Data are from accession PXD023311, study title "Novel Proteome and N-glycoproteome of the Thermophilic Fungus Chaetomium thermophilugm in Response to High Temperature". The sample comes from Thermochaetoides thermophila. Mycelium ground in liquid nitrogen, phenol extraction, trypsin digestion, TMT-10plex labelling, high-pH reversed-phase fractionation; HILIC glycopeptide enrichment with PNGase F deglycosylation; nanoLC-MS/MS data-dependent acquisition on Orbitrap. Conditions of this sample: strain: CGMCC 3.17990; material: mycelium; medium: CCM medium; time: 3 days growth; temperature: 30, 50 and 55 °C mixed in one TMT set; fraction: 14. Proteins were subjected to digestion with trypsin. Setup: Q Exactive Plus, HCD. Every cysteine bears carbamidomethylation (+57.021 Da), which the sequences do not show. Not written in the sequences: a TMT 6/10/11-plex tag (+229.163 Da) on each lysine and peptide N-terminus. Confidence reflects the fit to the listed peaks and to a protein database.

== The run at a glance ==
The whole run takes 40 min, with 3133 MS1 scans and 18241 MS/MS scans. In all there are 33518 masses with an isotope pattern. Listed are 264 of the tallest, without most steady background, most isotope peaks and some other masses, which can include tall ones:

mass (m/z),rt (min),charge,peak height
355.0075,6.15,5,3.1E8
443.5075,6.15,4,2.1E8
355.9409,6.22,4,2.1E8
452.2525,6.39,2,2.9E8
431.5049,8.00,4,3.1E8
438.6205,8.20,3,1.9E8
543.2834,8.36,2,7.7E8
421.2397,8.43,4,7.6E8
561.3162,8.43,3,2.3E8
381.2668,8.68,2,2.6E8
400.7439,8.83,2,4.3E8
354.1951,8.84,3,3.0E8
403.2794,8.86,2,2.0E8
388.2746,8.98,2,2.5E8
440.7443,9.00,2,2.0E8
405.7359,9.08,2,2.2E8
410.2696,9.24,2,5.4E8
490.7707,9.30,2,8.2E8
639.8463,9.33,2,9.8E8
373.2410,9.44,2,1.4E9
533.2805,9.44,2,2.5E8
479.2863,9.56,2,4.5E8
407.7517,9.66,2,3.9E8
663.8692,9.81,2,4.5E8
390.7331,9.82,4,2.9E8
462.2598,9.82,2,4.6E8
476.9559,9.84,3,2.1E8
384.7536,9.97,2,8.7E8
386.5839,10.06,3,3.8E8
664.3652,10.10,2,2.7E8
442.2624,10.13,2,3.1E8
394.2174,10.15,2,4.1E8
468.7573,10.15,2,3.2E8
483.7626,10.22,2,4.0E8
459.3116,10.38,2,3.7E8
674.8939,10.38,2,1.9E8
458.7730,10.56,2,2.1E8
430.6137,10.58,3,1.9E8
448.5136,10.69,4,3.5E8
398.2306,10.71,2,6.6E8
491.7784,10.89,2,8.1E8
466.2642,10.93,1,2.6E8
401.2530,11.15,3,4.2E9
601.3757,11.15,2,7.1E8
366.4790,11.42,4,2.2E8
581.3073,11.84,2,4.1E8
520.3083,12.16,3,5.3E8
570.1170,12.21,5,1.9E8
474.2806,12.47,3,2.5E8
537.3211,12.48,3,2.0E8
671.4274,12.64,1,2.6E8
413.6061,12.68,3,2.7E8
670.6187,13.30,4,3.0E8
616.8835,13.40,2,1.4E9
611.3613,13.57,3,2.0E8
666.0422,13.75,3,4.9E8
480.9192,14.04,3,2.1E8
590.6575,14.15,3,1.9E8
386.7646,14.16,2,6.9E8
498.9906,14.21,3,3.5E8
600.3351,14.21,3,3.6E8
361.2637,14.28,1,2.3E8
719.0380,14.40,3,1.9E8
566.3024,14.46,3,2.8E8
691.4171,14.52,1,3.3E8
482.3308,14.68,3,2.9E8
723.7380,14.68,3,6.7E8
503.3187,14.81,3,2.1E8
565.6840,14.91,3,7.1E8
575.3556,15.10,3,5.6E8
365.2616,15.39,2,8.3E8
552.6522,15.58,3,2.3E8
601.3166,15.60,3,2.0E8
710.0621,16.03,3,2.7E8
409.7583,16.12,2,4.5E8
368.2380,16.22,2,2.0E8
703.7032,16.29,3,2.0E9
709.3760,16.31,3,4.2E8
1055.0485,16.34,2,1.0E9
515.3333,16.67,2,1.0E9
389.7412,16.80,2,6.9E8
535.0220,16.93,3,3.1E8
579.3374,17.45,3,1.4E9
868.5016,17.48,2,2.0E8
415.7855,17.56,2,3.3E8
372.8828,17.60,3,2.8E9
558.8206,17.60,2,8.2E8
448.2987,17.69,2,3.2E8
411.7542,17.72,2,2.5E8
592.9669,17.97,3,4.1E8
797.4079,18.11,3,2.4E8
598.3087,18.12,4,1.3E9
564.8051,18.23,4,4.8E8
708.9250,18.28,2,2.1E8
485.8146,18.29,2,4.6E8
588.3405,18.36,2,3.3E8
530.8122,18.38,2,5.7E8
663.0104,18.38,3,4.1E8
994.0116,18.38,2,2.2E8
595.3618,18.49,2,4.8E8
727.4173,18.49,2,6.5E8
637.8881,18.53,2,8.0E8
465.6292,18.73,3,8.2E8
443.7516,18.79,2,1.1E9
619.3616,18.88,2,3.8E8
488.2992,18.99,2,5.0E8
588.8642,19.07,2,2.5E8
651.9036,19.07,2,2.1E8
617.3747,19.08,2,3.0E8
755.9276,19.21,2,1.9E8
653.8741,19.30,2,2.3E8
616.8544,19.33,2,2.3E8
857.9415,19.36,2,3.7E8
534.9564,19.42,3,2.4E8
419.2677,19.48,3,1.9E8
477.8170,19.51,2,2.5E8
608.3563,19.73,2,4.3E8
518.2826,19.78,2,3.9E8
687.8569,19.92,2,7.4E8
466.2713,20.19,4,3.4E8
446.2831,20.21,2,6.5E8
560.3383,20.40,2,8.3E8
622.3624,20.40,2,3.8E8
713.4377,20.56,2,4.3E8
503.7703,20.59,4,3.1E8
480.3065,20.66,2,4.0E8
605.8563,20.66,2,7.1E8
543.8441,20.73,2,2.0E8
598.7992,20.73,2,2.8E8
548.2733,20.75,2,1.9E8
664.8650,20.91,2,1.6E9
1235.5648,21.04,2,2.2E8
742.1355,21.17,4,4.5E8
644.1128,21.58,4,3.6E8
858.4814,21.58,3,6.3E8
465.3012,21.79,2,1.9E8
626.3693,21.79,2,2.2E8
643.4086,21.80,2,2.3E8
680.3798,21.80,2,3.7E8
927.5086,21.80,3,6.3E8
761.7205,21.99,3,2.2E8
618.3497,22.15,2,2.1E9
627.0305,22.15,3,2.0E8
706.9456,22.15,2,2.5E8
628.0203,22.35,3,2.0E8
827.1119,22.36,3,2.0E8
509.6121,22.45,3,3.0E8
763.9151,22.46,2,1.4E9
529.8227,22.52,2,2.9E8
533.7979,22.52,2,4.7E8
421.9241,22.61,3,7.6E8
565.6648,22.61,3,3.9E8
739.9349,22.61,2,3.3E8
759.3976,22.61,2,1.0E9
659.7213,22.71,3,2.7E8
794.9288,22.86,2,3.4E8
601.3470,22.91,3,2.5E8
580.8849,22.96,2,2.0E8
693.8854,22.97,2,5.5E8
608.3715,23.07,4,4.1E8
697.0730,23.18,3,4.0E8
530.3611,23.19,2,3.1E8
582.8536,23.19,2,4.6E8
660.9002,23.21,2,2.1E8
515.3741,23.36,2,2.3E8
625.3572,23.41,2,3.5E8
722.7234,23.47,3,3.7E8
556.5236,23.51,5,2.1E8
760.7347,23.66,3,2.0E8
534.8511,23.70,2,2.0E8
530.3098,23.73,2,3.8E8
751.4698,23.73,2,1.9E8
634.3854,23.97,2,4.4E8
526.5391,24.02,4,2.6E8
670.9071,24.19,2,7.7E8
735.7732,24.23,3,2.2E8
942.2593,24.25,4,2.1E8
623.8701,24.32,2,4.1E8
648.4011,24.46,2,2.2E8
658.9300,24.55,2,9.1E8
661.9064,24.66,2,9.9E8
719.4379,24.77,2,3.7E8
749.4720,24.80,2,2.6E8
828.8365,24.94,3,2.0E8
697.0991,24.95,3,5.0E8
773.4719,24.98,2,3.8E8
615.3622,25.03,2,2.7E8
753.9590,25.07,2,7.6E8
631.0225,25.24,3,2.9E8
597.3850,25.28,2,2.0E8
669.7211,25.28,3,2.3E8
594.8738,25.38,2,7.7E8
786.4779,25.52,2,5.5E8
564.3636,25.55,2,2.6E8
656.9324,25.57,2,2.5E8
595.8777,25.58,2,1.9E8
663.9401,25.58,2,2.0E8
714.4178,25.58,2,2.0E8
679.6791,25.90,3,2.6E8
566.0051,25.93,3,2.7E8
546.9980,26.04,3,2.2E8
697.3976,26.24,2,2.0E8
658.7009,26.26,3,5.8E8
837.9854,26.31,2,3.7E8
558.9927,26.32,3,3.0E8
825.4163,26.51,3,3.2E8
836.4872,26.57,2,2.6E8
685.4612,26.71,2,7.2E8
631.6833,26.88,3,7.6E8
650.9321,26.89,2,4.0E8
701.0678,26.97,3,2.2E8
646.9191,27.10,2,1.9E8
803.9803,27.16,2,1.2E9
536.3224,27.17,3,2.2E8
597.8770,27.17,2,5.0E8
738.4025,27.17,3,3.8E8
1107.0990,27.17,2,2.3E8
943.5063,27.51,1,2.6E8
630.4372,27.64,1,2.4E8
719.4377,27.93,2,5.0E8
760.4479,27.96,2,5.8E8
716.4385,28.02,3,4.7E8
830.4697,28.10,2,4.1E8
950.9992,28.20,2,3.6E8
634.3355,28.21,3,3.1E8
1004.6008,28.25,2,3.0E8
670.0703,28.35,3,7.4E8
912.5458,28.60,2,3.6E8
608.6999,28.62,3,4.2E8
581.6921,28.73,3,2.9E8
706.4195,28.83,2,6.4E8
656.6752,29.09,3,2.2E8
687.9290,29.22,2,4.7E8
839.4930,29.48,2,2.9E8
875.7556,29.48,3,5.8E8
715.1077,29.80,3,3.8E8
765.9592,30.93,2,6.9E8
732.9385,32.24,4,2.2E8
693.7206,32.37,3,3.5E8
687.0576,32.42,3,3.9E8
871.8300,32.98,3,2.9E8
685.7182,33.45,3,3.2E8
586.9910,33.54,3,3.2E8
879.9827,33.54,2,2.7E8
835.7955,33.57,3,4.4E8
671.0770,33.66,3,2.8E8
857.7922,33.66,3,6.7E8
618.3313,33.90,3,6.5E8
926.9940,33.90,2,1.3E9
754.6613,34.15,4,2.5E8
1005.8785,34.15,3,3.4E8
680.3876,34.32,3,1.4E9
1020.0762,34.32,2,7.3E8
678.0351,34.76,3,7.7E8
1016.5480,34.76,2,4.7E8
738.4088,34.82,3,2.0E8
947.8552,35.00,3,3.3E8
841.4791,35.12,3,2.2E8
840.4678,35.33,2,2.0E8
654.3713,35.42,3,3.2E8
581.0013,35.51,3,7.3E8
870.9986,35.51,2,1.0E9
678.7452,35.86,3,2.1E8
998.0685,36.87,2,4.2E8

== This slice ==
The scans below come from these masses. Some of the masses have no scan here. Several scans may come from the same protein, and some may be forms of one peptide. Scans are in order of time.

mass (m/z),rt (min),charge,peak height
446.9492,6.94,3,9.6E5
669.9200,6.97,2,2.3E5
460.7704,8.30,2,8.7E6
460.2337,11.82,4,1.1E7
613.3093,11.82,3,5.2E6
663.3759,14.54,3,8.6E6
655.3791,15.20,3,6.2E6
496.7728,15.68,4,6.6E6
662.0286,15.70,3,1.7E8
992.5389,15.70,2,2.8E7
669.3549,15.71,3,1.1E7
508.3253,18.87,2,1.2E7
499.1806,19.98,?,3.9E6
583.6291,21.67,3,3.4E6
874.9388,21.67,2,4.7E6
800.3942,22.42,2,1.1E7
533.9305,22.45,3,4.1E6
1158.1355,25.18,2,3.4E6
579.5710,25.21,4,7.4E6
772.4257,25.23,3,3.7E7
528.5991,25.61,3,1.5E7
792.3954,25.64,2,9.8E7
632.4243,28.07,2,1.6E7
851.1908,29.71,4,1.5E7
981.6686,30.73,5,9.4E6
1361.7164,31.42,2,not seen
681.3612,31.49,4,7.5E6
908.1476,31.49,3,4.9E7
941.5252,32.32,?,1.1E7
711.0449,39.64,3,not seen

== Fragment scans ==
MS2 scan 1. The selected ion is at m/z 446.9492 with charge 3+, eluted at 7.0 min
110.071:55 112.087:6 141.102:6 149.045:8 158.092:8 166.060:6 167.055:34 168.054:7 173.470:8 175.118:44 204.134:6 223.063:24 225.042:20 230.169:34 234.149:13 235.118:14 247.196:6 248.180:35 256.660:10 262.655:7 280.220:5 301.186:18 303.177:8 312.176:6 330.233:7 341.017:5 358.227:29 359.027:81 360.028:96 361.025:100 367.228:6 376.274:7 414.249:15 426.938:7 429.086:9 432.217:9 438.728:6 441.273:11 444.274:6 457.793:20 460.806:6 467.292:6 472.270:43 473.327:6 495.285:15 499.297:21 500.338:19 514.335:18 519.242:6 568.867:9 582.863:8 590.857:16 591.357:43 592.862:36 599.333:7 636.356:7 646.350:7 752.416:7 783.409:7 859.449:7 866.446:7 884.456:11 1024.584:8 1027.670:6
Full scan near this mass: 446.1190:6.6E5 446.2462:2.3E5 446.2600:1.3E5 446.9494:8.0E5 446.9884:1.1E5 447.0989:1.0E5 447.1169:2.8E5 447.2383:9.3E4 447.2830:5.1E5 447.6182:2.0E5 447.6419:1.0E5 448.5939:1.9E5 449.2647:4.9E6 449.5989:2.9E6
Interpretation: KQAAGLHR
Est. probability: 98%
Alternative assignments: n/a
From: Endoplasmic reticulum transmembrane protein (CTHT_0058330, G0SCT2, Chaetomium thermophilum)
Peaks accounted for: imm H 110.071, y1 175.118, whole tag 230.169, b5^2 457.793, b6^2 514.335, precursor-NH3^3 441.273, y1-NH3 158.092, b7^2 582.863, y7 752.416, b6 1027.670, y2 312.176, imm R-NH3 112.087

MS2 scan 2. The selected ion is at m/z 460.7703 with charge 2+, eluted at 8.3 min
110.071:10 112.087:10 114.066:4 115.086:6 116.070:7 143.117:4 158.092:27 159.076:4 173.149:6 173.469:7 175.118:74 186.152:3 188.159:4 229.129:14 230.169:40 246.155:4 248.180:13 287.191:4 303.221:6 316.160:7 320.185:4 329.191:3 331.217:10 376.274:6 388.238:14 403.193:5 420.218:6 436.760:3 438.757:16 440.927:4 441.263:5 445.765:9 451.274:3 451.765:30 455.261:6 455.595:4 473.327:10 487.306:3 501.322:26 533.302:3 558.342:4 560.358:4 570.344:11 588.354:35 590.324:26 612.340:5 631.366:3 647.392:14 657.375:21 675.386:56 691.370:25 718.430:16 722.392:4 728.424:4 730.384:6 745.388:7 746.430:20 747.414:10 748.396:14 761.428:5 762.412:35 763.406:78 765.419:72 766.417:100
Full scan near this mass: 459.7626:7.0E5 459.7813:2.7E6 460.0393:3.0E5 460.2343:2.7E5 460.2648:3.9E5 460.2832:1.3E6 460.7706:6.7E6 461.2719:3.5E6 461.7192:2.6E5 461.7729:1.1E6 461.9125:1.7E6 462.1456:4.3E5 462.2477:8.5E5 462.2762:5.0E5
Interpretation: TGLSSAR
Est. probability: 99%
Alternative assignments: n/a
From: Eliminates the production of nonsense-containing-like protein (CTHT_0062910, G0SE91, Chaetomium thermophilum)
Peaks accounted for: y1 175.118, b5 675.386, whole tag 230.169, b4 588.354, precursor-H2O^2 451.765, y1-NH3 158.092, y6 590.324, b3 501.322, b5-H2O 657.375, y2-NH3 229.129, b2 388.238, a5 647.392, b4-H2O 570.344, a3 473.327, imm R-NH3 112.087, b1 331.217, y3-NH3 316.160, a1 303.221, y4 420.218, y4-NH3 403.193, y2 246.155, int. SA 159.076, a4 560.358, y5 533.302

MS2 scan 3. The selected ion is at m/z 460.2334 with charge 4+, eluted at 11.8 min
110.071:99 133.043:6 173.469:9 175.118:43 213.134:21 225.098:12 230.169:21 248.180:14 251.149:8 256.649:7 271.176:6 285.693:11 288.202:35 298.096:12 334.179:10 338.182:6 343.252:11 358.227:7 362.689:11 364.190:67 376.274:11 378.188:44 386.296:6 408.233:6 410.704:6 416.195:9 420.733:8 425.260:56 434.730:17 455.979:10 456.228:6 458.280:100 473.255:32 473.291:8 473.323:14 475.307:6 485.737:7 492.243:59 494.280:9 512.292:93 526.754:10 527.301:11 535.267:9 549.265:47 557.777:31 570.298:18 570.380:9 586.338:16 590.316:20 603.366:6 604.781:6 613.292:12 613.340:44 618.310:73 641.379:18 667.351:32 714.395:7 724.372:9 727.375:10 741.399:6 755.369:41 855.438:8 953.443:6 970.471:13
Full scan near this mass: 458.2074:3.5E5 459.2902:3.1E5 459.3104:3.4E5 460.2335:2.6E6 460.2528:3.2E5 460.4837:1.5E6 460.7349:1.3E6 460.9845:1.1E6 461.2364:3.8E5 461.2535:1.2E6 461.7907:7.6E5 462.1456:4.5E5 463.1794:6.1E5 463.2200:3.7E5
Interpretation: LDCHIDNQTSHLR
Est. probability: 99%
Alternative assignments: n/a
From: Ubiquitin carboxyl-terminal hydrolase (CTHT_0011600, G0S0X7, Chaetomium thermophilum)
Peaks accounted for: b2 458.280, imm H 110.071, y4 512.292, b3 618.310, b6^2 492.243, y3 425.260, b7^2 549.265, y5 613.340, b4^2 378.188, y1 175.118, b4 755.369, y2 288.202, whole tag 230.169, y3^2 213.134, a3 590.316, b5^2 434.730, y8 970.471, int. SH 225.098, b8^2 613.292, int. CH 298.096, y6-NH3^2 362.689, b1 343.252, a4 727.375, precursor-NH3^4 455.979, y4-H2O 494.280, y6-NH3 724.372, y7 855.438, int. HI 251.149, y4^2 256.649, y8^2 485.737, y6 741.399, imm C(cam) 133.043, y8-NH3 953.443, y2-NH3 271.176, precursor-NH3^4 iso1 456.228, b8-NH3^2 604.781, y3-NH3 408.233, int. SHL 338.182
Probably co-isolated: QDLQPPSNPR/3 at m/z 460.92, with b2 473.255, y5 570.298, b3 586.338, y6 667.351, b4 714.395

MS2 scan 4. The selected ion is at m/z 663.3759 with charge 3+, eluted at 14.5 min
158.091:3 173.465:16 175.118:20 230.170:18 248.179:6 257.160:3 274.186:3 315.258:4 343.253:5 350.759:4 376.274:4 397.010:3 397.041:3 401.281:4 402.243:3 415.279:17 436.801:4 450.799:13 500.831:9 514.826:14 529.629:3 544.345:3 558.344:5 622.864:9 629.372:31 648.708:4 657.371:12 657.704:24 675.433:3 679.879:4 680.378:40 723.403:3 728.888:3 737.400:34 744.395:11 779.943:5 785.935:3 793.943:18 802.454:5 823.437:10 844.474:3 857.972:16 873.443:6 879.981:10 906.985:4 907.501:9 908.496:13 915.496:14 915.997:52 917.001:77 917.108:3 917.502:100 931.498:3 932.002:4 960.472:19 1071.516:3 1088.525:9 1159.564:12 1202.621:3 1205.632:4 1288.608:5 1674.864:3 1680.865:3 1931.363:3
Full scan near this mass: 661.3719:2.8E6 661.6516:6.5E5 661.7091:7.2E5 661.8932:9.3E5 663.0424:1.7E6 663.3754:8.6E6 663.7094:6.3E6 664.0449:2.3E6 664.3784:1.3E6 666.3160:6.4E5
Interpretation: LKEAQSEDNLQVR
Est. probability: 99%
Alternative assignments: n/a
From: Eliminates the production of nonsense-containing-like protein (CTHT_0062910, G0SE91, Chaetomium thermophilum)
Peaks accounted for: b8^2 680.378, b9^2 737.400, y5 629.372, precursor-NH3^3 657.704, y1 175.118, y8 960.472, b10^2 793.943, whole tag 230.170, b3^2 415.279, b11^2 857.972, b5^2 514.826, b4^2 450.799, precursor-H2O^3 657.371, y10 1159.564, y6 744.395, y12^2 823.437, b12^2 907.501, y9 1088.525, b7^2 622.864, y7 873.443, b6^2 558.344, b1 343.253, y11 1288.608, b2^2 350.759, a1 315.258, b9-NH3^2 728.888, y2 274.186, y3 402.243, y2-NH3 257.160, y1-NH3 158.091

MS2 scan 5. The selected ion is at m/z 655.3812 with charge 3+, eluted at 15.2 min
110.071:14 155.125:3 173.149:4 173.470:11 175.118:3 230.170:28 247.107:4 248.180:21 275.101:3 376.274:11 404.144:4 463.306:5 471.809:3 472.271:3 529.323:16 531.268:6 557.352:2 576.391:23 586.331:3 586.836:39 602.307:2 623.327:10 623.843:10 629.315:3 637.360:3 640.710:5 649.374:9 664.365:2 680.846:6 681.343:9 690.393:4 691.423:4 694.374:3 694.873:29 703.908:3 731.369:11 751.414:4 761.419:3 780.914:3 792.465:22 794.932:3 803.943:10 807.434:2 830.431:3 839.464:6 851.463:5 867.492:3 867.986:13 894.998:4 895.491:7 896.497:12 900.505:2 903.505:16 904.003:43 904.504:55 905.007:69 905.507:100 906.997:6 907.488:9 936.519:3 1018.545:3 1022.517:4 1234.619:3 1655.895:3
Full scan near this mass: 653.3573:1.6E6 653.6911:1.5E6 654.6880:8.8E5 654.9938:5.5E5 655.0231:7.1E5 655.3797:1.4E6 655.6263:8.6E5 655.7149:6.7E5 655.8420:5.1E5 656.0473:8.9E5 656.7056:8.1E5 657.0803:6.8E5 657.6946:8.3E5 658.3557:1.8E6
Interpretation: GGQLKDDTDLSK
Est. probability: 99%
Alternative assignments: n/a
From: Ubiquitin carboxyl-terminal hydrolase (CTHT_0011600, G0S0X7, Chaetomium thermophilum)
Peaks accounted for: b7^2 586.836, b9^2 694.873, whole tag 230.170, y3 576.391, y5 792.465, b6^2 529.323, y1 376.274, y6 907.488, precursor-H2O^3 649.374, y2 463.306, y8^2 690.393, y4 691.423, b10^2 751.414, y7 1022.517, b11^2 794.932, b8^2 637.360, b5^2 471.809, b3 472.271

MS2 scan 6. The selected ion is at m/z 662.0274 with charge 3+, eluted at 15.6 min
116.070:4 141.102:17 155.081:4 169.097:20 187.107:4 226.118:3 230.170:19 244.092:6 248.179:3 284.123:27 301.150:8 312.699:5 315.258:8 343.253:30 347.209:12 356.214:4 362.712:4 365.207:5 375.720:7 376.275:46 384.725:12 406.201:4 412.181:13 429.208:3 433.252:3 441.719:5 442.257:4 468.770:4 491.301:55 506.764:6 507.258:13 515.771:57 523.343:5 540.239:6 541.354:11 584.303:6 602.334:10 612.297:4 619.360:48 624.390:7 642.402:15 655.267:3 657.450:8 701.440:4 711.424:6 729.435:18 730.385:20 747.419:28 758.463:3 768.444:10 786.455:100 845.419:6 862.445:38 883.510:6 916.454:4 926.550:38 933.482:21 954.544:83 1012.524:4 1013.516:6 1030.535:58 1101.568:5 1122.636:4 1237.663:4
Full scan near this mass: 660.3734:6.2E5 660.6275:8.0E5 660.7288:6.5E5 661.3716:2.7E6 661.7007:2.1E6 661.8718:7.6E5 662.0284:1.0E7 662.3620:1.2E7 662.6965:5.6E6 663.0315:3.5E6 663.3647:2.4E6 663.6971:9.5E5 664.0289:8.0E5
Interpretation: LPTTSGPAPADQQDK
Est. probability: 99%
Alternative assignments: n/a
From: Putative thiamin pyrophosphate binding protein (CTHT_0021400, G0S3I7, Chaetomium thermophilum)
Peaks accounted for: b6 786.455, b8 954.544, y7 1030.535, y7^2 515.771, y2 491.301, y3 619.360, y1 376.275, y5 862.445, a8 926.550, b1 343.253, y4 747.419, int. PAD 284.123, y6 933.482, int. PA 169.097, y4-NH3 730.385, whole tag 230.170, b5 729.435, int. PA-CO 141.102, b4 642.402, int. PADQ 412.181, y7-NH3^2 507.258, b3 541.354, b6-H2O 768.444, y3-NH3 602.334, a1 315.258, b4-H2O 624.390, y5-NH3 845.419, b7 883.510, b5-H2O 711.424, y7-NH3 1013.516, int. DQ 244.092, int. PADQQ 540.239, y7-H2O^2 506.764, y4-H2O^2 365.207, b3-H2O 523.343, y8 1101.568, y7-H2O 1012.524, int. GP 155.081, b11 1237.663, y6-NH3 916.454, b10 1122.636, a5 701.440, int. PADQQD 655.267, a6 758.463, int. GPA 226.118

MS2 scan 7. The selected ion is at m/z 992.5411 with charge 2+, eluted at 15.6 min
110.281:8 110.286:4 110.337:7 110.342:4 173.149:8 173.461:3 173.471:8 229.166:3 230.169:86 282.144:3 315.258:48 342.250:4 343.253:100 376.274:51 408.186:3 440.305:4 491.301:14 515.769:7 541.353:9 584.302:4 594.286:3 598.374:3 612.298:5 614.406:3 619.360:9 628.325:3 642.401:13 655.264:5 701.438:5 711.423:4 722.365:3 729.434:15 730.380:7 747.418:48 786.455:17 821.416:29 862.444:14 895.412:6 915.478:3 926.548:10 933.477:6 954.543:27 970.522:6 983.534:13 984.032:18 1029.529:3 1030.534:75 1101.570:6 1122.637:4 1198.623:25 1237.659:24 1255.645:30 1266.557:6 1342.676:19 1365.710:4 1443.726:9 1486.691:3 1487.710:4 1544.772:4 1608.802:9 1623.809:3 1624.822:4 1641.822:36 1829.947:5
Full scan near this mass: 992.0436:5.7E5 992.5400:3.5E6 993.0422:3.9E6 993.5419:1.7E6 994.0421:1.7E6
The same neutral mass as scan 6, in a different charge state and at about the same time. Shared peaks include that scan's y2, y3, y4, y5, y6, y7, y7^2 and y8.
Interpretation: LPTTSGPAPADQQDK
Est. probability: 99%
Alternative assignments: n/a
From: Putative thiamin pyrophosphate binding protein (CTHT_0021400, G0S3I7, Chaetomium thermophilum)
Peaks accounted for: b1 343.253, whole tag 230.169, y7 1030.534, y1 376.274, a1 315.258, y4 747.418, y14 1641.822, y10 1255.645, y14^2 821.416, b8 954.543, y9 1198.623, b11 1237.659, y11 1342.676, precursor-NH3^2 984.032, b6 786.455, b5 729.434, y5 862.444, y2 491.301, b4 642.401, precursor-H2O^2 983.534, a8 926.548, y3 619.360, b3 541.353, y12 1443.726, b14 1608.802, y7^2 515.769, y8 1101.570, y6 933.477, a5 701.438, int. PADQQD 655.264, y13 1544.772, y14-H2O iso1 1624.822, b12 1365.710, b5-H2O 711.423, b10 1122.637, b2 440.305, y14-H2O 1623.809, y10^2 628.325, a4 614.406, y12^2 722.365, y6-H2O 915.478

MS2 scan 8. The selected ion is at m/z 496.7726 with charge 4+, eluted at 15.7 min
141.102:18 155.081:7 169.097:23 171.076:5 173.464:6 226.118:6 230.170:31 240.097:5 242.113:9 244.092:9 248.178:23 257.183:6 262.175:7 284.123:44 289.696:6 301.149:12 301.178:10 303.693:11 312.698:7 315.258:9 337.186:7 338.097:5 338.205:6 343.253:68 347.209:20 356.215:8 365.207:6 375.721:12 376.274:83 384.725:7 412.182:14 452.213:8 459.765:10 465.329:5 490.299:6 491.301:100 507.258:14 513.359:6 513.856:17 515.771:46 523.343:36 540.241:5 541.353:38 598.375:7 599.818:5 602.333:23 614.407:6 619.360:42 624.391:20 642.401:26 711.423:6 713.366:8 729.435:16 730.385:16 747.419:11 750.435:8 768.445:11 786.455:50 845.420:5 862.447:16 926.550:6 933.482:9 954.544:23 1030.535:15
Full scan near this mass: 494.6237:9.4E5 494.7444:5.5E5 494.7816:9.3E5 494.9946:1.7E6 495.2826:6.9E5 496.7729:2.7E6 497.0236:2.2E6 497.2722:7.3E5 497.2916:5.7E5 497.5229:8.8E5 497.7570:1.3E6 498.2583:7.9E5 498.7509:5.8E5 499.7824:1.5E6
The same neutral mass as scan 6, at another charge and at about the same time. Shared peaks include scan 6's y1, y2, y3, y4, y5, y6, y7 and y7^2.
Interpretation: LPTTSGPAPADQQDK
Est. probability: 99%
Alternative assignments: n/a
From: Putative thiamin pyrophosphate binding protein (CTHT_0021400, G0S3I7, Chaetomium thermophilum)
Peaks accounted for: y2 491.301, y1 376.274, b1 343.253, b6 786.455, y7^2 515.771, int. PAD 284.123, y3 619.360, b3 541.353, b3-H2O 523.343, whole tag 230.170, b4 642.401, int. PA 169.097, y3-NH3 602.333, b8 954.544, b4-H2O 624.391, int. PA-CO 141.102, y5 862.447, b5 729.435, y4-NH3 730.385, y7 1030.535, int. PADQ 412.182, y7-NH3^2 507.258, b6-H2O 768.445, y4 747.419, y3-H2O^2 301.178, int. SGP 242.113, a1 315.258, y6 933.482, int. DQ 244.092, y12-H2O^2 713.366, int. PAPAD 452.213, int. PAPA 337.186, int. GP 155.081, a8 926.550, a3 513.359, b5-H2O 711.423, a4 614.407, int. GPA 226.118, y4-H2O^2 365.207, y9^2 599.818, int. PADQQ 540.241, y5-NH3 845.420

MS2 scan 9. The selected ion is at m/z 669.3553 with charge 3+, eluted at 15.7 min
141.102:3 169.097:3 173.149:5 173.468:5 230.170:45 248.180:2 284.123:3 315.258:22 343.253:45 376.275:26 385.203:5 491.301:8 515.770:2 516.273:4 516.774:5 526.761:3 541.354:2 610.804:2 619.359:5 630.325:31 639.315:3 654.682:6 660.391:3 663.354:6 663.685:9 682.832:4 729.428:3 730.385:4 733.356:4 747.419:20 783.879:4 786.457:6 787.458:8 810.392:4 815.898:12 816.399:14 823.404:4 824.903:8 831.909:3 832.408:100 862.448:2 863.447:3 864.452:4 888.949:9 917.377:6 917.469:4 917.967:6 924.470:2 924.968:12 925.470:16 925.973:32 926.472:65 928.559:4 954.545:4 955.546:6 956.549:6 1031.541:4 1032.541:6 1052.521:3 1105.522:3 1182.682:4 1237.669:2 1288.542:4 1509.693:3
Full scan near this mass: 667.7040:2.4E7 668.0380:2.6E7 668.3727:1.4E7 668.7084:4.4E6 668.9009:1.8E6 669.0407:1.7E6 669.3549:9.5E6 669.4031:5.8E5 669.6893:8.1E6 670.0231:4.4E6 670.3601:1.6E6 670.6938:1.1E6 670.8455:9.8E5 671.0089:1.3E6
Against scan 7, this peptide measures about 21.98 Da heavier. Shared peaks include scan 7's b3, b5, b6, b8, y1, y2, y3 and y4. Shifted by that mass, divided by the ion's charge: that scan's y7 to 1052.521, y7^2 to 526.761, y10^2 to 639.315, y12^2 to 733.356, y14^2 to 832.408.
Interpretation: LPTTSGPAPADQQDK with a sodium ion in place of a proton (+21.982 Da); the site is not settled
Est. probability: 90%
Alternative assignments: n/a
From: Putative thiamin pyrophosphate binding protein (CTHT_0021400, G0S3I7, Chaetomium thermophilum)
Peaks accounted for: y14^2 832.408, whole tag 230.170, b1 343.253, y1 376.275, a1 315.258, y4 747.419, precursor-NH3^3 663.685, y2 491.301, b6 786.457, precursor-H2O^3 663.354, y3 619.359, y11^2 682.832, y13^2 783.879, y12^2 733.356, y4-NH3 730.385, b8 954.545, y14-H2O^2 823.404, y10^2 639.315, y7 1052.521, b5 729.428, int. PA 169.097, y7^2 526.761, int. PA-CO 141.102, y9^2 610.804, b3 541.354

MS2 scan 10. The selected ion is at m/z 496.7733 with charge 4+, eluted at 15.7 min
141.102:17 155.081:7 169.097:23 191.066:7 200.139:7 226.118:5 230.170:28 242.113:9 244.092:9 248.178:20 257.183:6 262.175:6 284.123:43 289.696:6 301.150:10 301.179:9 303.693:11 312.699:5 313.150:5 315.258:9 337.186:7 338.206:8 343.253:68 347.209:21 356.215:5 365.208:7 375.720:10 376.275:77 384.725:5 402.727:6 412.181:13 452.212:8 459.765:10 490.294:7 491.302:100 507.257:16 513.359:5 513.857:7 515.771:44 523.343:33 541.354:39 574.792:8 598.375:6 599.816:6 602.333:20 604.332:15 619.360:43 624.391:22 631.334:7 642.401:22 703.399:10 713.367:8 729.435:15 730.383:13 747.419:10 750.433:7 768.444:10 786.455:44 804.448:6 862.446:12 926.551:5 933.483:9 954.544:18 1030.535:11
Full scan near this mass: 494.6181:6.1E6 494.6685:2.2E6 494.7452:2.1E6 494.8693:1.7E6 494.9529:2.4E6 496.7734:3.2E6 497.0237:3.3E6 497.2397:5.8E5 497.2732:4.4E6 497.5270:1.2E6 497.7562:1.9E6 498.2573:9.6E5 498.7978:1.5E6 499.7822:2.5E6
Same precursor as scan 8 and at about the same time. The peaks in common include that scan's y2, y3, y4, y5, y6, y7, y7^2 and y9^2.
Interpretation: LPTTSGPAPADQQDK
Est. probability: 99%
Alternative assignments: n/a
From: Putative thiamin pyrophosphate binding protein (CTHT_0021400, G0S3I7, Chaetomium thermophilum)
Peaks accounted for: y2 491.302, y1 376.275, b1 343.253, y7^2 515.771, b6 786.455, int. PAD 284.123, y3 619.360, b3 541.354, b3-H2O 523.343, whole tag 230.170, int. PA 169.097, b4-H2O 624.391, b4 642.401, y3-NH3 602.333, b8 954.544, int. PA-CO 141.102, y7-NH3^2 507.257, b5 729.435, int. PADQ 412.181, y5 862.446, y7 1030.535, y4 747.419, b6-H2O 768.444, int. DQ 244.092, y3-H2O^2 301.179, int. SGP 242.113, y6 933.483, a1 315.258, int. PAPAD 452.212, y12-H2O^2 713.367, int. GP 155.081, y4-H2O^2 365.208, int. PAPA 337.186, y9^2 599.816, int. GPA 226.118, a8 926.551, a3 513.359, int. SGPA 313.150

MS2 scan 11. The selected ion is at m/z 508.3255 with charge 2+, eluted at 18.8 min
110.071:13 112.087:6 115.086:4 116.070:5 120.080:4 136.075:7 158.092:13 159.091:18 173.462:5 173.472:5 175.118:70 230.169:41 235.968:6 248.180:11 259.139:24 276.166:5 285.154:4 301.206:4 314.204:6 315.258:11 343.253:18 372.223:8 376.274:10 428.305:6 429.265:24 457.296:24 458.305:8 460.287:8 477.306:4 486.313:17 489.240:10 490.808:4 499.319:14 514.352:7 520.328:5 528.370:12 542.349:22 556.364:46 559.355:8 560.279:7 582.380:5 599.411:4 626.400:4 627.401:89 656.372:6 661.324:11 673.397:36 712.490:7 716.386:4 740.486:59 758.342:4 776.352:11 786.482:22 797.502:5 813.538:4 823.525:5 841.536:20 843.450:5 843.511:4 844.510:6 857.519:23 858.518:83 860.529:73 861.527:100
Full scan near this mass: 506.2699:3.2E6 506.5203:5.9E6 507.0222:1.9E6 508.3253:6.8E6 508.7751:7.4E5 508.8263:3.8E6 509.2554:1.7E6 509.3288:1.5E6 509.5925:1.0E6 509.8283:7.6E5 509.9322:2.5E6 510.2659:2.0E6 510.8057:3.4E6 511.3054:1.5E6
Interpretation: LNVALTR
Est. probability: 99%
Alternative assignments: n/a
From: Eliminates the production of nonsense-containing-like protein (CTHT_0062910, G0SE91, Chaetomium thermophilum)
Peaks accounted for: b4 627.401, y1 175.118, b5 740.486, b3 556.364, whole tag 230.169, y6 673.397, y2-NH3 259.139, b2 457.296, b6 841.536, b1 343.253, precursor-H2O^2 499.319, y1-NH3 158.092, a3 528.370, a1 315.258, y5 559.355, y4 460.287, y3-NH3 372.223, a5 712.490, imm R-NH3 112.087, y6-NH3 656.372, b6-H2O 823.525, y2 276.166, a6 813.538, int. NVA 285.154

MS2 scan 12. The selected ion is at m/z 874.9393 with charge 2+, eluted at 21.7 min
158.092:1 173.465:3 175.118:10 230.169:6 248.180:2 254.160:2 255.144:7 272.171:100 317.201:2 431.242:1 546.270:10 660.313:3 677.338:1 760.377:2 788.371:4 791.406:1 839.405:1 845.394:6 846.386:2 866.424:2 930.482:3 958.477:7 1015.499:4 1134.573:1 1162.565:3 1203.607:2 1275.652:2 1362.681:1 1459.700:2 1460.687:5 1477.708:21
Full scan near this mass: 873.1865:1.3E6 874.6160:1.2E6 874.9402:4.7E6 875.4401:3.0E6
Interpretation: SNDNQGIGFLSDPR
Est. probability: 99%
Alternative assignments: n/a
From: Eliminates the production of nonsense-containing-like protein (CTHT_0062910, G0SE91, Chaetomium thermophilum)
Peaks accounted for: y2 272.171, b12 1477.708, b3 546.270, y1 175.118, y2-NH3 255.144, b7 958.477, b6 845.394, whole tag 230.169, b12-NH3 1460.687, b5 788.371, b8 1015.499, a7 930.482, b9 1162.565, b4 660.313, b10 1275.652, b12-H2O 1459.700, a5 760.377, y2-H2O 254.160, y11 1203.607, b1 317.201, precursor-NH3^2 866.424, a9 1134.573, y1-NH3 158.092, y7 791.406, b11 1362.681, b2 431.242

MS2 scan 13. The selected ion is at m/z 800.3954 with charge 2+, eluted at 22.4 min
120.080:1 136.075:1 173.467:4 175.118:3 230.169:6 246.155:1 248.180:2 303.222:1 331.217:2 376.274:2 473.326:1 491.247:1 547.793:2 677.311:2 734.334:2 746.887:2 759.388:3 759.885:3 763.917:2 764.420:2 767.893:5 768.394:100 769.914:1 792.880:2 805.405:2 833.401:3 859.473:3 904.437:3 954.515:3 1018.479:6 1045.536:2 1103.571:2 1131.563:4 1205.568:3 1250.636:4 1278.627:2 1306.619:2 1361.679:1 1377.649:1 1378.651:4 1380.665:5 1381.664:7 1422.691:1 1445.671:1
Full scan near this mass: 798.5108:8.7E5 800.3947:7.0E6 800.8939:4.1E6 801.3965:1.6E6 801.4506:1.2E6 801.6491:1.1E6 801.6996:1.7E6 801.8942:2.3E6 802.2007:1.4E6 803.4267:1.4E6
Interpretation: TCGEGVANIFM[Oxidation]R
Est. probability: 90%
Alternative assignments: n/a
From: UDP-galactopyranose mutase-like protein (CTHT_0002740, G0RZF1, Chaetomium thermophilum)
Peaks accounted for: precursor-CH4SO^2 768.394, b8 1018.479, whole tag 230.169, b9 1131.563, a10 1250.636, b6 833.401, y1 175.118, y11-CH4SO 1205.568, b7 904.437, y8-CH4SO 859.473, b5 734.334, b4 677.311, b1 331.217, y10-CH4SO 1045.536, a9 1103.571, a6 805.405, b10 1278.627, a1 303.222, imm F 120.080, b2 491.247

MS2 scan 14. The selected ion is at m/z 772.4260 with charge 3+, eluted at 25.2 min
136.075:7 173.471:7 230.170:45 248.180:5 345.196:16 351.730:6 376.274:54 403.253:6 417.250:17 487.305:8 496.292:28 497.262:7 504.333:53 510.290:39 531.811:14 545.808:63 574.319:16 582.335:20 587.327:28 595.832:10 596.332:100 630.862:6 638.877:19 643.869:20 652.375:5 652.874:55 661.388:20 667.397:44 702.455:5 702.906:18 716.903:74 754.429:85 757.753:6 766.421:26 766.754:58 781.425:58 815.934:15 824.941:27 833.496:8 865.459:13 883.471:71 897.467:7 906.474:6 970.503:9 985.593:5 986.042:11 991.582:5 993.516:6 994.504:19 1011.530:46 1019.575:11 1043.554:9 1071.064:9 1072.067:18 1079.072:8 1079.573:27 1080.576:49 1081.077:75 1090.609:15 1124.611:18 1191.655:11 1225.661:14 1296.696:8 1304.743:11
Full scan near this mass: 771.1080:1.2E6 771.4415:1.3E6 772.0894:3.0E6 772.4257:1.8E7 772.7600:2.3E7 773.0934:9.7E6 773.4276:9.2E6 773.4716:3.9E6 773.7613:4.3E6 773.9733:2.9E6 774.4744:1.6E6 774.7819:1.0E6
Interpretation: DKMWATLQESYQK
Est. probability: 99%
Alternative assignments: n/a
From: Putative thiamin pyrophosphate binding protein (CTHT_0021400, G0S3I7, Chaetomium thermophilum)
Peaks accounted for: b6^2 596.332, y4 754.429, b8^2 716.903, y5 883.471, b5^2 545.808, precursor-NH3^3 766.754, b9^2 781.425, b7^2 652.874, y1 376.274, y2 504.333, y6 1011.530, whole tag 230.170, y3 667.397, b4^2 510.290, b6-H2O^2 587.327, b10^2 824.941, precursor-H2O^3 766.421, b7-H2O^2 643.869, y6-NH3 994.504, y7 1124.611, b3^2 417.250, b1 345.196, b10-H2O^2 815.934, b5 1090.609, y8 1225.661, y5-H2O 865.459, b4 1019.575, b6 1191.655, y12^2 986.042, b7 1304.743, b12^2 970.503, y2-NH3 487.305, y9 1296.696, b3 833.496, imm Y 136.075, y6-H2O^2 497.262, b11-H2O^2 897.467, y6-H2O 993.516, b2^2 351.730, b11^2 906.474, b2 702.455, a4 991.582

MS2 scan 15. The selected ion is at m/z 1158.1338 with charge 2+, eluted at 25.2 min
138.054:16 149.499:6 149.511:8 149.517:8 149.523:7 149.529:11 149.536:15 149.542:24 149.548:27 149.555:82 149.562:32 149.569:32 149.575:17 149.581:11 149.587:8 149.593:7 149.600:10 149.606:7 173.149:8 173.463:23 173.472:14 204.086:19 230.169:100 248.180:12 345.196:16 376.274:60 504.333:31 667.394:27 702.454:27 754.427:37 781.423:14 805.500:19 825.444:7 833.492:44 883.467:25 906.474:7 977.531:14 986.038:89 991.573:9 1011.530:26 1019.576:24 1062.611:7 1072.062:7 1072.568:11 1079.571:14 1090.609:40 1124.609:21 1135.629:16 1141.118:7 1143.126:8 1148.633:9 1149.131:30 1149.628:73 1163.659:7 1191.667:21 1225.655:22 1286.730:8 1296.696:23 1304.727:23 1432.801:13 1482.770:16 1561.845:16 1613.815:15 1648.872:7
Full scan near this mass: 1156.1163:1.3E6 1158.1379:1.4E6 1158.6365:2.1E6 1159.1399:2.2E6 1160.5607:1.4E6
The same neutral mass as scan 14, at another charge and at about the same time. The peaks in common include that scan's y3, y4, y5, y6, y7, y8, y9 and y12^2.
Interpretation: DKMWATLQESYQK
Est. probability: 99%
Alternative assignments: n/a
From: Putative thiamin pyrophosphate binding protein (CTHT_0021400, G0S3I7, Chaetomium thermophilum)
Peaks accounted for: whole tag 230.169, y12^2 986.038, precursor-NH3^2 1149.628, y1 376.274, b3 833.492, b5 1090.609, y4 754.427, y2 504.333, precursor-H2O^2 1149.131, b2 702.454, y3 667.394, y6 1011.530, y5 883.467, b4 1019.576, b7 1304.727, y9 1296.696, y8 1225.655, b6 1191.667, y7 1124.609, a3 805.500, y10 1482.770, b9 1561.845, b1 345.196, y11 1613.815, y12-NH3^2 977.531, b9^2 781.423, b8 1432.801, a4 991.573, b7-H2O 1286.730, b10 1648.872, a5 1062.611, a6 1163.659, b11^2 906.474

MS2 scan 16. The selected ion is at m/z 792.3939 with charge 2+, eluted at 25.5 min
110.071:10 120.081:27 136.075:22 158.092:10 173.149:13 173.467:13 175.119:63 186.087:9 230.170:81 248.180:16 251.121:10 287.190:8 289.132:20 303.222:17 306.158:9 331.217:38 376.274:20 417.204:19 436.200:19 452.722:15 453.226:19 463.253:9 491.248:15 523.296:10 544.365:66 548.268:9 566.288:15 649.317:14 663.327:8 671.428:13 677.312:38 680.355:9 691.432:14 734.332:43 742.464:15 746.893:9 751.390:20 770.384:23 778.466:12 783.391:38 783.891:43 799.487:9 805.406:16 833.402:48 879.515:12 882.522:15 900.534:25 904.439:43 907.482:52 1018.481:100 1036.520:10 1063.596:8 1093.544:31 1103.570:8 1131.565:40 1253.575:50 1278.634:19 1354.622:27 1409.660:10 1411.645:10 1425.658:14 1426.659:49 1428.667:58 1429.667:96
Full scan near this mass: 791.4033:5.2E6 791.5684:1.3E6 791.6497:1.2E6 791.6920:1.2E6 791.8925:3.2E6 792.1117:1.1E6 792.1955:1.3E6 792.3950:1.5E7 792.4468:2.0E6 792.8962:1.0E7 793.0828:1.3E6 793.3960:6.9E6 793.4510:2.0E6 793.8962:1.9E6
Against scan 13, this peptide measures about 16.00 Da lighter. Shared peaks include that scan's b4, b5, b6, b7, b8, b9, b10 and y1.
Interpretation: TCGEGVANIFMR
Est. probability: 99%
Alternative assignments: n/a
From: UDP-galactopyranose mutase-like protein (CTHT_0002740, G0RZF1, Chaetomium thermophilum)
Peaks accounted for: b8 1018.481, whole tag 230.170, y1 175.119, y8 907.482, y11 1253.575, b6 833.402, b5 734.332, precursor-H2O^2 iso1 783.891, b7 904.439, b9 1131.565, b4 677.312, b1 331.217, precursor-H2O^2 783.391, y10 1093.544, imm F 120.081, y2-NH3 289.132, y6 751.390, y3-NH3 436.200, y3 453.226, b10 1278.634, a1 303.222, a6 805.406, b2 491.248, a4 649.317, y1-NH3 158.092, y9 1036.520, b3 548.268, a2 463.253, int. AN 186.087, y5 680.355, y2 306.158, a9 1103.570, y5-NH3 663.327

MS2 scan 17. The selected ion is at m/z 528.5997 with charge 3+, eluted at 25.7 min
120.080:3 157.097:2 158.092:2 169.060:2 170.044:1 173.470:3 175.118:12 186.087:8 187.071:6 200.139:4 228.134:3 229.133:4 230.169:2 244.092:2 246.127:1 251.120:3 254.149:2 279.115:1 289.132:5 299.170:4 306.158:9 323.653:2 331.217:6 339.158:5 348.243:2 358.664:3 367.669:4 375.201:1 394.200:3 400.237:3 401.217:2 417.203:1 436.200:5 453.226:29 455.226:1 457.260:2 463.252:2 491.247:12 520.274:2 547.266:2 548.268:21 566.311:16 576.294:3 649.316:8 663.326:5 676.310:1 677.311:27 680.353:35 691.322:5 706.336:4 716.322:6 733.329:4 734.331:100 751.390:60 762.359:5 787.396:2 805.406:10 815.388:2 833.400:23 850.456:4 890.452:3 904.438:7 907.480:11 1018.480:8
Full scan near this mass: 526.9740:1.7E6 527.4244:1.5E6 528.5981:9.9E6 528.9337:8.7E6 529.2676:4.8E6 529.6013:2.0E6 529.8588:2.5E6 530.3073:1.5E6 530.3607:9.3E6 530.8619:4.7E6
Same neutral mass as scan 16, at another charge and at about the same time. The peaks in common include that scan's b7, b8, y1, y2, y3, y5, y6 and y8.
Interpretation: TCGEGVANIFMR
Est. probability: 99%
Alternative assignments: n/a
From: UDP-galactopyranose mutase-like protein (CTHT_0002740, G0RZF1, Chaetomium thermophilum)
Peaks accounted for: b5 734.331, y6 751.390, y5 680.353, y3 453.226, b4 677.311, b6 833.400, b3 548.268, y4 566.311, b2 491.247, y1 175.118, y8 907.480, a6 805.406, y2 306.158, a4 649.316, b8 1018.480, int. AN 186.087, b7 904.438, int. GE 187.071, b5-H2O 716.322, b1 331.217, y3-NH3 436.200, y5-NH3 663.326, y2-NH3 289.132, int. NI-CO 200.139, y7 850.456, a5 706.336, int. ANI 299.170, y8-NH3 890.452, imm F 120.080, int. NI 228.134, int. FM-CO 251.120, whole tag 230.169, a3 520.274, y1-NH3 158.092, int. GV 157.097, b6-H2O 815.388, int. GEG 244.092, int. GE-H2O 169.060, a2 463.252, int. NIF 375.201, int. FM 279.115

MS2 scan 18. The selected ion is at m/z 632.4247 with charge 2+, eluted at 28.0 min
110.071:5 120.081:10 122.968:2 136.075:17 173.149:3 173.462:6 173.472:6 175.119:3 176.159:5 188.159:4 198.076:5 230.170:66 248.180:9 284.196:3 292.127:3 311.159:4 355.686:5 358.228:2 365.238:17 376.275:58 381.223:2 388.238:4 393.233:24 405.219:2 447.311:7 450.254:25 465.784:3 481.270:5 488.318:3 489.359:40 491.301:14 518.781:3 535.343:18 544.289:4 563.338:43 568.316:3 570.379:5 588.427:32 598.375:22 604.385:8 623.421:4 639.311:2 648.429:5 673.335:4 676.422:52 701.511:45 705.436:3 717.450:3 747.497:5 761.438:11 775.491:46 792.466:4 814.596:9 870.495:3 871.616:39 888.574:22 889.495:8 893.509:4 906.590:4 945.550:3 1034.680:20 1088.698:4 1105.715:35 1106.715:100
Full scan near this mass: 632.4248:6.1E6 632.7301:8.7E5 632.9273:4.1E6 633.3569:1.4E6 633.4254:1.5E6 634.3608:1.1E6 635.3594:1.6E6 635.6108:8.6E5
Interpretation: YGILVIK
Est. probability: 99%
Alternative assignments: n/a
From: T-complex protein 1 subunit theta-like protein (CTHT_0026160, G0S6B5, Chaetomium thermophilum)
Peaks accounted for: whole tag 230.170, y1 376.275, b4 676.422, b5 775.491, y4 701.511, b3 563.338, y2 489.359, y6 871.616, y3 588.427, b2 450.254, b1 393.233, b6 888.574, a3 535.343, a1 365.238, imm Y 136.075, y5 814.596, a4 648.429, a5 747.497, precursor-H2O^2 623.421, int. GIL 284.196

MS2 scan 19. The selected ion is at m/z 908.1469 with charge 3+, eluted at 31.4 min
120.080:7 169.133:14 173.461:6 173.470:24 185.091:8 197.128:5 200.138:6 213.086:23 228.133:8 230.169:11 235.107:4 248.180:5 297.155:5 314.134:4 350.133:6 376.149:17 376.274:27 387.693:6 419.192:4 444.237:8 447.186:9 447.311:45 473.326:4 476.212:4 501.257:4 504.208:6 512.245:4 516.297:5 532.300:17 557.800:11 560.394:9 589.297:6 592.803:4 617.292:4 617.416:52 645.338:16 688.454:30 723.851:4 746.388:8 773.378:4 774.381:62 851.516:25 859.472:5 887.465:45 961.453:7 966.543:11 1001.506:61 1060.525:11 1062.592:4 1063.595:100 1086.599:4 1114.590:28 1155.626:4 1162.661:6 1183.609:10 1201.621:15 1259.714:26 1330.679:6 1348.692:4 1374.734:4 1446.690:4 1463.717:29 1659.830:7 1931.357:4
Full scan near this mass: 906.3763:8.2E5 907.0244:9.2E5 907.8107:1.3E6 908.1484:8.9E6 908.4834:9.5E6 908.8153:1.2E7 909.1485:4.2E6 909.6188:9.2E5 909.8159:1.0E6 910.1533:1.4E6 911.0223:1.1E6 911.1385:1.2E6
Interpretation: ATNEEINISFDPVPDYAGIAK
Est. probability: 99%
Alternative assignments: n/a
From: Putative thiamin pyrophosphate binding protein (CTHT_0021400, G0S3I7, Chaetomium thermophilum)
Peaks accounted for: y8 1063.595, b5 774.381, b7 1001.506, y4 617.416, y2 447.311, b6 887.465, y5 688.454, b11 1463.717, b8 1114.590, y1 376.274, y10 1259.714, y6 851.516, int. DP 213.086, int. PDY 376.149, y8^2 532.300, b4 645.338, b9 1201.621, int. PV-CO 169.133, whole tag 230.169, y7 966.543, b9-H2O 1183.609, y3 560.394, int. SFDP 447.186, int. IN 228.133, a5 746.388, int. DP-CO 185.091, imm F 120.080, b13 1659.830, int. PDYAG 504.208, y9 1162.661, int. SFD 350.133, b10-H2O 1330.679, int. IN-CO 200.138, int. PV 197.128, a6 859.472, b3 516.297, y11 1374.734, int. SF 235.107, b11-NH3 1446.690, int. PDYAGI 617.292, a8 1086.599, b10 1348.692

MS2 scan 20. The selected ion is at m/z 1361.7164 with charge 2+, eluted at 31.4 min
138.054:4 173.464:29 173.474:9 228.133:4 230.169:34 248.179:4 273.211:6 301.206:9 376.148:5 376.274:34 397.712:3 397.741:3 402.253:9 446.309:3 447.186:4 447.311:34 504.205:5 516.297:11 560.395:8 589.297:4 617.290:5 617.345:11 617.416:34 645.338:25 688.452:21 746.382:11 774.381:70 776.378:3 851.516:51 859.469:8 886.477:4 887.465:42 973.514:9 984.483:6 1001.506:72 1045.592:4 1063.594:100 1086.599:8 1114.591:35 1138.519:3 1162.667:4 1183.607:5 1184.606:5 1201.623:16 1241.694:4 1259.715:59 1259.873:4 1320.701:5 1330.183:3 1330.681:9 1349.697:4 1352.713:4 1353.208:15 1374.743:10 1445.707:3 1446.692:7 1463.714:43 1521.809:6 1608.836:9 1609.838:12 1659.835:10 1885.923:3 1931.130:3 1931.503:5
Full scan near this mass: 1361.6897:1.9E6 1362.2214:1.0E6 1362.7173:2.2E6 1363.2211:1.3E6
The same neutral mass as scan 19, at another charge and at about the same time. Recurring here: scan 19's y3, y4, y5, y6, y8, y9, y10 and y11.
Interpretation: ATNEEINISFDPVPDYAGIAK
Est. probability: 99%
Alternative assignments: n/a
From: Putative thiamin pyrophosphate binding protein (CTHT_0021400, G0S3I7, Chaetomium thermophilum)
Peaks accounted for: y8 1063.594, b7 1001.506, b5 774.381, y10 1259.715, y6 851.516, b11 1463.714, b6 887.465, b8 1114.591, y1 376.274, whole tag 230.169, y4 617.416, y2 447.311, b4 645.338, y5 688.452, b9 1201.623, precursor-NH3^2 1353.208, y13 iso1 1609.838, b3 516.297, a4 617.345, a5 746.382, b13 1659.835, y11 1374.743, y13 1608.836, b2 402.253, b1 301.206, b10-H2O 1330.681, a7 973.514, a6 859.469, a8 1086.599, y3 560.395, b11-NH3 1446.692, y12 1521.809, a1 273.211, b7-NH3 984.483, int. PDYAG 504.205, b9-H2O iso1 1184.606, b9-H2O 1183.607, int. PDY 376.148, int. PDYAGI 617.290, y9 1162.667, precursor-H2O^2 1352.713, y8-H2O 1045.592, int. SFDP 447.186, int. IN 228.133, y10-H2O 1241.694, b11-H2O 1445.707

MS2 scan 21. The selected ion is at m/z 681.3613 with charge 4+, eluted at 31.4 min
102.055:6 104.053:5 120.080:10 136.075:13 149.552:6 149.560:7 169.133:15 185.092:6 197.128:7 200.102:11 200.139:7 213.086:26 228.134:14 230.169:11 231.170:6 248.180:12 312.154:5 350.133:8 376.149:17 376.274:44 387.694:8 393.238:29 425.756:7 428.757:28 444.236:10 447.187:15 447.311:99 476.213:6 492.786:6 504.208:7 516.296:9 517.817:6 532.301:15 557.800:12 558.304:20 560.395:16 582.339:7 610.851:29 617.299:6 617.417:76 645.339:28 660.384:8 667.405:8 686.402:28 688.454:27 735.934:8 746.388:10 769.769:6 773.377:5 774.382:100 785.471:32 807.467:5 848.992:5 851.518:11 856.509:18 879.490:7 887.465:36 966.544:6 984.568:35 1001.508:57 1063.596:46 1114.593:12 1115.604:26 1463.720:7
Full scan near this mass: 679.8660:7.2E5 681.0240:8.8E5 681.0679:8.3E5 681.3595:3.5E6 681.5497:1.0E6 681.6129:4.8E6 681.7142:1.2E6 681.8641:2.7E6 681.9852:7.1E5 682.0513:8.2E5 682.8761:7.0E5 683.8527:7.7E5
Same neutral mass as scan 20, at another charge and at about the same time. Shared peaks include that scan's b11, y1, y2, y3, y4, y5, y6 and y8.
Interpretation: ATNEEINISFDPVPDYAGIAK
Est. probability: 99%
Alternative assignments: n/a
From: Putative thiamin pyrophosphate binding protein (CTHT_0021400, G0S3I7, Chaetomium thermophilum)
Peaks accounted for: b5 774.382, y2 447.311, y4 617.417, b7 1001.508, y8 1063.596, y1 376.274, b6 887.465, b4 645.339, y5 688.454, int. DP 213.086, int. PDY 376.149, y3 560.395, int. PV-CO 169.133, y8^2 532.301, int. SFDP 447.187, int. IN 228.134, imm Y 136.075, b8 1114.593, whole tag 230.169, y6 851.518, imm F 120.080, a5 746.388, b3 516.296, int. SFD 350.133, int. PV 197.128, int. PDYAG 504.208, b11 1463.720, int. IN-CO 200.139, int. DP-CO 185.092, y7 966.544, imm E 102.055, int. DPV 312.154

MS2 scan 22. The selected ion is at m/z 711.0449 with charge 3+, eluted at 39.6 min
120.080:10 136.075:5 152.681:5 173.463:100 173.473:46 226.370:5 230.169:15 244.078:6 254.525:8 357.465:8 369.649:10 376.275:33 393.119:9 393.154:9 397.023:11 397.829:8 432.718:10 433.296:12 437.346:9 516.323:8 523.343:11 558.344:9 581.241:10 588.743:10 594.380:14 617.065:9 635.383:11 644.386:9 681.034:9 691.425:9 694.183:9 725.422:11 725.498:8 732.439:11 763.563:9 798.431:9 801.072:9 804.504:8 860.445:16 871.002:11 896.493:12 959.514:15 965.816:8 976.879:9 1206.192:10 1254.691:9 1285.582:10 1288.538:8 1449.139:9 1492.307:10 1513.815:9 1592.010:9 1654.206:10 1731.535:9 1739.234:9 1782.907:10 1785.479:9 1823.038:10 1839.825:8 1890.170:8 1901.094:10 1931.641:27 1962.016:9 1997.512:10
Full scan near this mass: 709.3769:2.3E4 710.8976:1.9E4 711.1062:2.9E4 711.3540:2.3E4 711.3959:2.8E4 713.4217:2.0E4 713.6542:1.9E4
Interpretation: no confident match

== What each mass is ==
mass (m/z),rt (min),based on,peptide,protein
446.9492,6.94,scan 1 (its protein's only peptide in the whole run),KQAAGLHR,Endoplasmic reticulum transmembrane protein (G0SCT2) (rests on one peptide)
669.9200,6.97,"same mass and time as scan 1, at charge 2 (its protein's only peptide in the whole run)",KQAAGLHR,Endoplasmic reticulum transmembrane protein (G0SCT2) (rests on one peptide)
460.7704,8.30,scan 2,TGLSSAR,Eliminates the production of nonsense-containing-like protein (G0SE91)
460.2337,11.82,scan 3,LDCHIDNQTSHLR,Ubiquitin carboxyl-terminal hydrolase (G0S0X7)
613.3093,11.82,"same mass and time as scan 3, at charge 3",LDCHIDNQTSHLR,Ubiquitin carboxyl-terminal hydrolase (G0S0X7)
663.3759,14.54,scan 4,LKEAQSEDNLQVR,Eliminates the production of nonsense-containing-like protein (G0SE91)
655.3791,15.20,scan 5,GGQLKDDTDLSK,Ubiquitin carboxyl-terminal hydrolase (G0S0X7)
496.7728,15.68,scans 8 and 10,LPTTSGPAPADQQDK,Putative thiamin pyrophosphate binding protein (G0S3I7)
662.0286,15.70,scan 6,LPTTSGPAPADQQDK,Putative thiamin pyrophosphate binding protein (G0S3I7)
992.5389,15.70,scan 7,LPTTSGPAPADQQDK,Putative thiamin pyrophosphate binding protein (G0S3I7)
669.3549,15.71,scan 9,"LPTTSGPAPADQQDK, carrying a sodium ion in place of a proton (+21.982 Da) at an undetermined site",Putative thiamin pyrophosphate binding protein (G0S3I7)
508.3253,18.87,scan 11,LNVALTR,Eliminates the production of nonsense-containing-like protein (G0SE91)
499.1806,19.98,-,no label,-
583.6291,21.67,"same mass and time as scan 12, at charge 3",SNDNQGIGFLSDPR,Eliminates the production of nonsense-containing-like protein (G0SE91)
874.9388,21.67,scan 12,SNDNQGIGFLSDPR,Eliminates the production of nonsense-containing-like protein (G0SE91)
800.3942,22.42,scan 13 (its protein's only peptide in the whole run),TCGEGVANIFM[Oxidation]R,UDP-galactopyranose mutase-like protein (G0RZF1) (rests on one peptide)
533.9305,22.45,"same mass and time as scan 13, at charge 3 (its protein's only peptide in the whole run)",TCGEGVANIFM[Oxidation]R,UDP-galactopyranose mutase-like protein (G0RZF1) (rests on one peptide)
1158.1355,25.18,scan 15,DKMWATLQESYQK,Putative thiamin pyrophosphate binding protein (G0S3I7)
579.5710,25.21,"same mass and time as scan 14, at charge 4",DKMWATLQESYQK,Putative thiamin pyrophosphate binding protein (G0S3I7)
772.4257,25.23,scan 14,DKMWATLQESYQK,Putative thiamin pyrophosphate binding protein (G0S3I7)
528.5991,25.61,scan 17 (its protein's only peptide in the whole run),TCGEGVANIFMR,UDP-galactopyranose mutase-like protein (G0RZF1) (rests on one peptide)
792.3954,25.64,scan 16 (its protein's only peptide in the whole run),TCGEGVANIFMR,UDP-galactopyranose mutase-like protein (G0RZF1) (rests on one peptide)
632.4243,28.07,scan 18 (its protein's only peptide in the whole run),YGILVIK,T-complex protein 1 subunit theta-like protein (G0S6B5) (rests on one peptide)
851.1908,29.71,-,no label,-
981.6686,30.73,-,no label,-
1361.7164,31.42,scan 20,ATNEEINISFDPVPDYAGIAK,Putative thiamin pyrophosphate binding protein (G0S3I7)
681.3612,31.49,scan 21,ATNEEINISFDPVPDYAGIAK,Putative thiamin pyrophosphate binding protein (G0S3I7)
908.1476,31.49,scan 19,ATNEEINISFDPVPDYAGIAK,Putative thiamin pyrophosphate binding protein (G0S3I7)
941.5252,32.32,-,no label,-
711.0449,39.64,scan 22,no label,-

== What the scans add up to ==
- Scans 2, 4, 11 and 12: 4 peptides of Eliminates the production of nonsense-containing-like protein (CTHT_0062910, G0SE91, Chaetomium thermophilum). These scans cover residues 51-57, 302-314, 830-843 and 845-851 of its 1098 residues.
- Scans 3 and 5: 2 peptides of Ubiquitin carboxyl-terminal hydrolase (CTHT_0011600, G0S0X7, Chaetomium thermophilum). These scans cover residues 49-60 and 270-282 of its 549 residues.
- Scans 6, 7, 8, 9, 10, 14, 15, 19, 20 and 21: 3 peptides of Putative thiamin pyrophosphate binding protein (CTHT_0021400, G0S3I7, Chaetomium thermophilum). These scans cover residues 96-110, 469-481 and 634-654 of its 699 residues.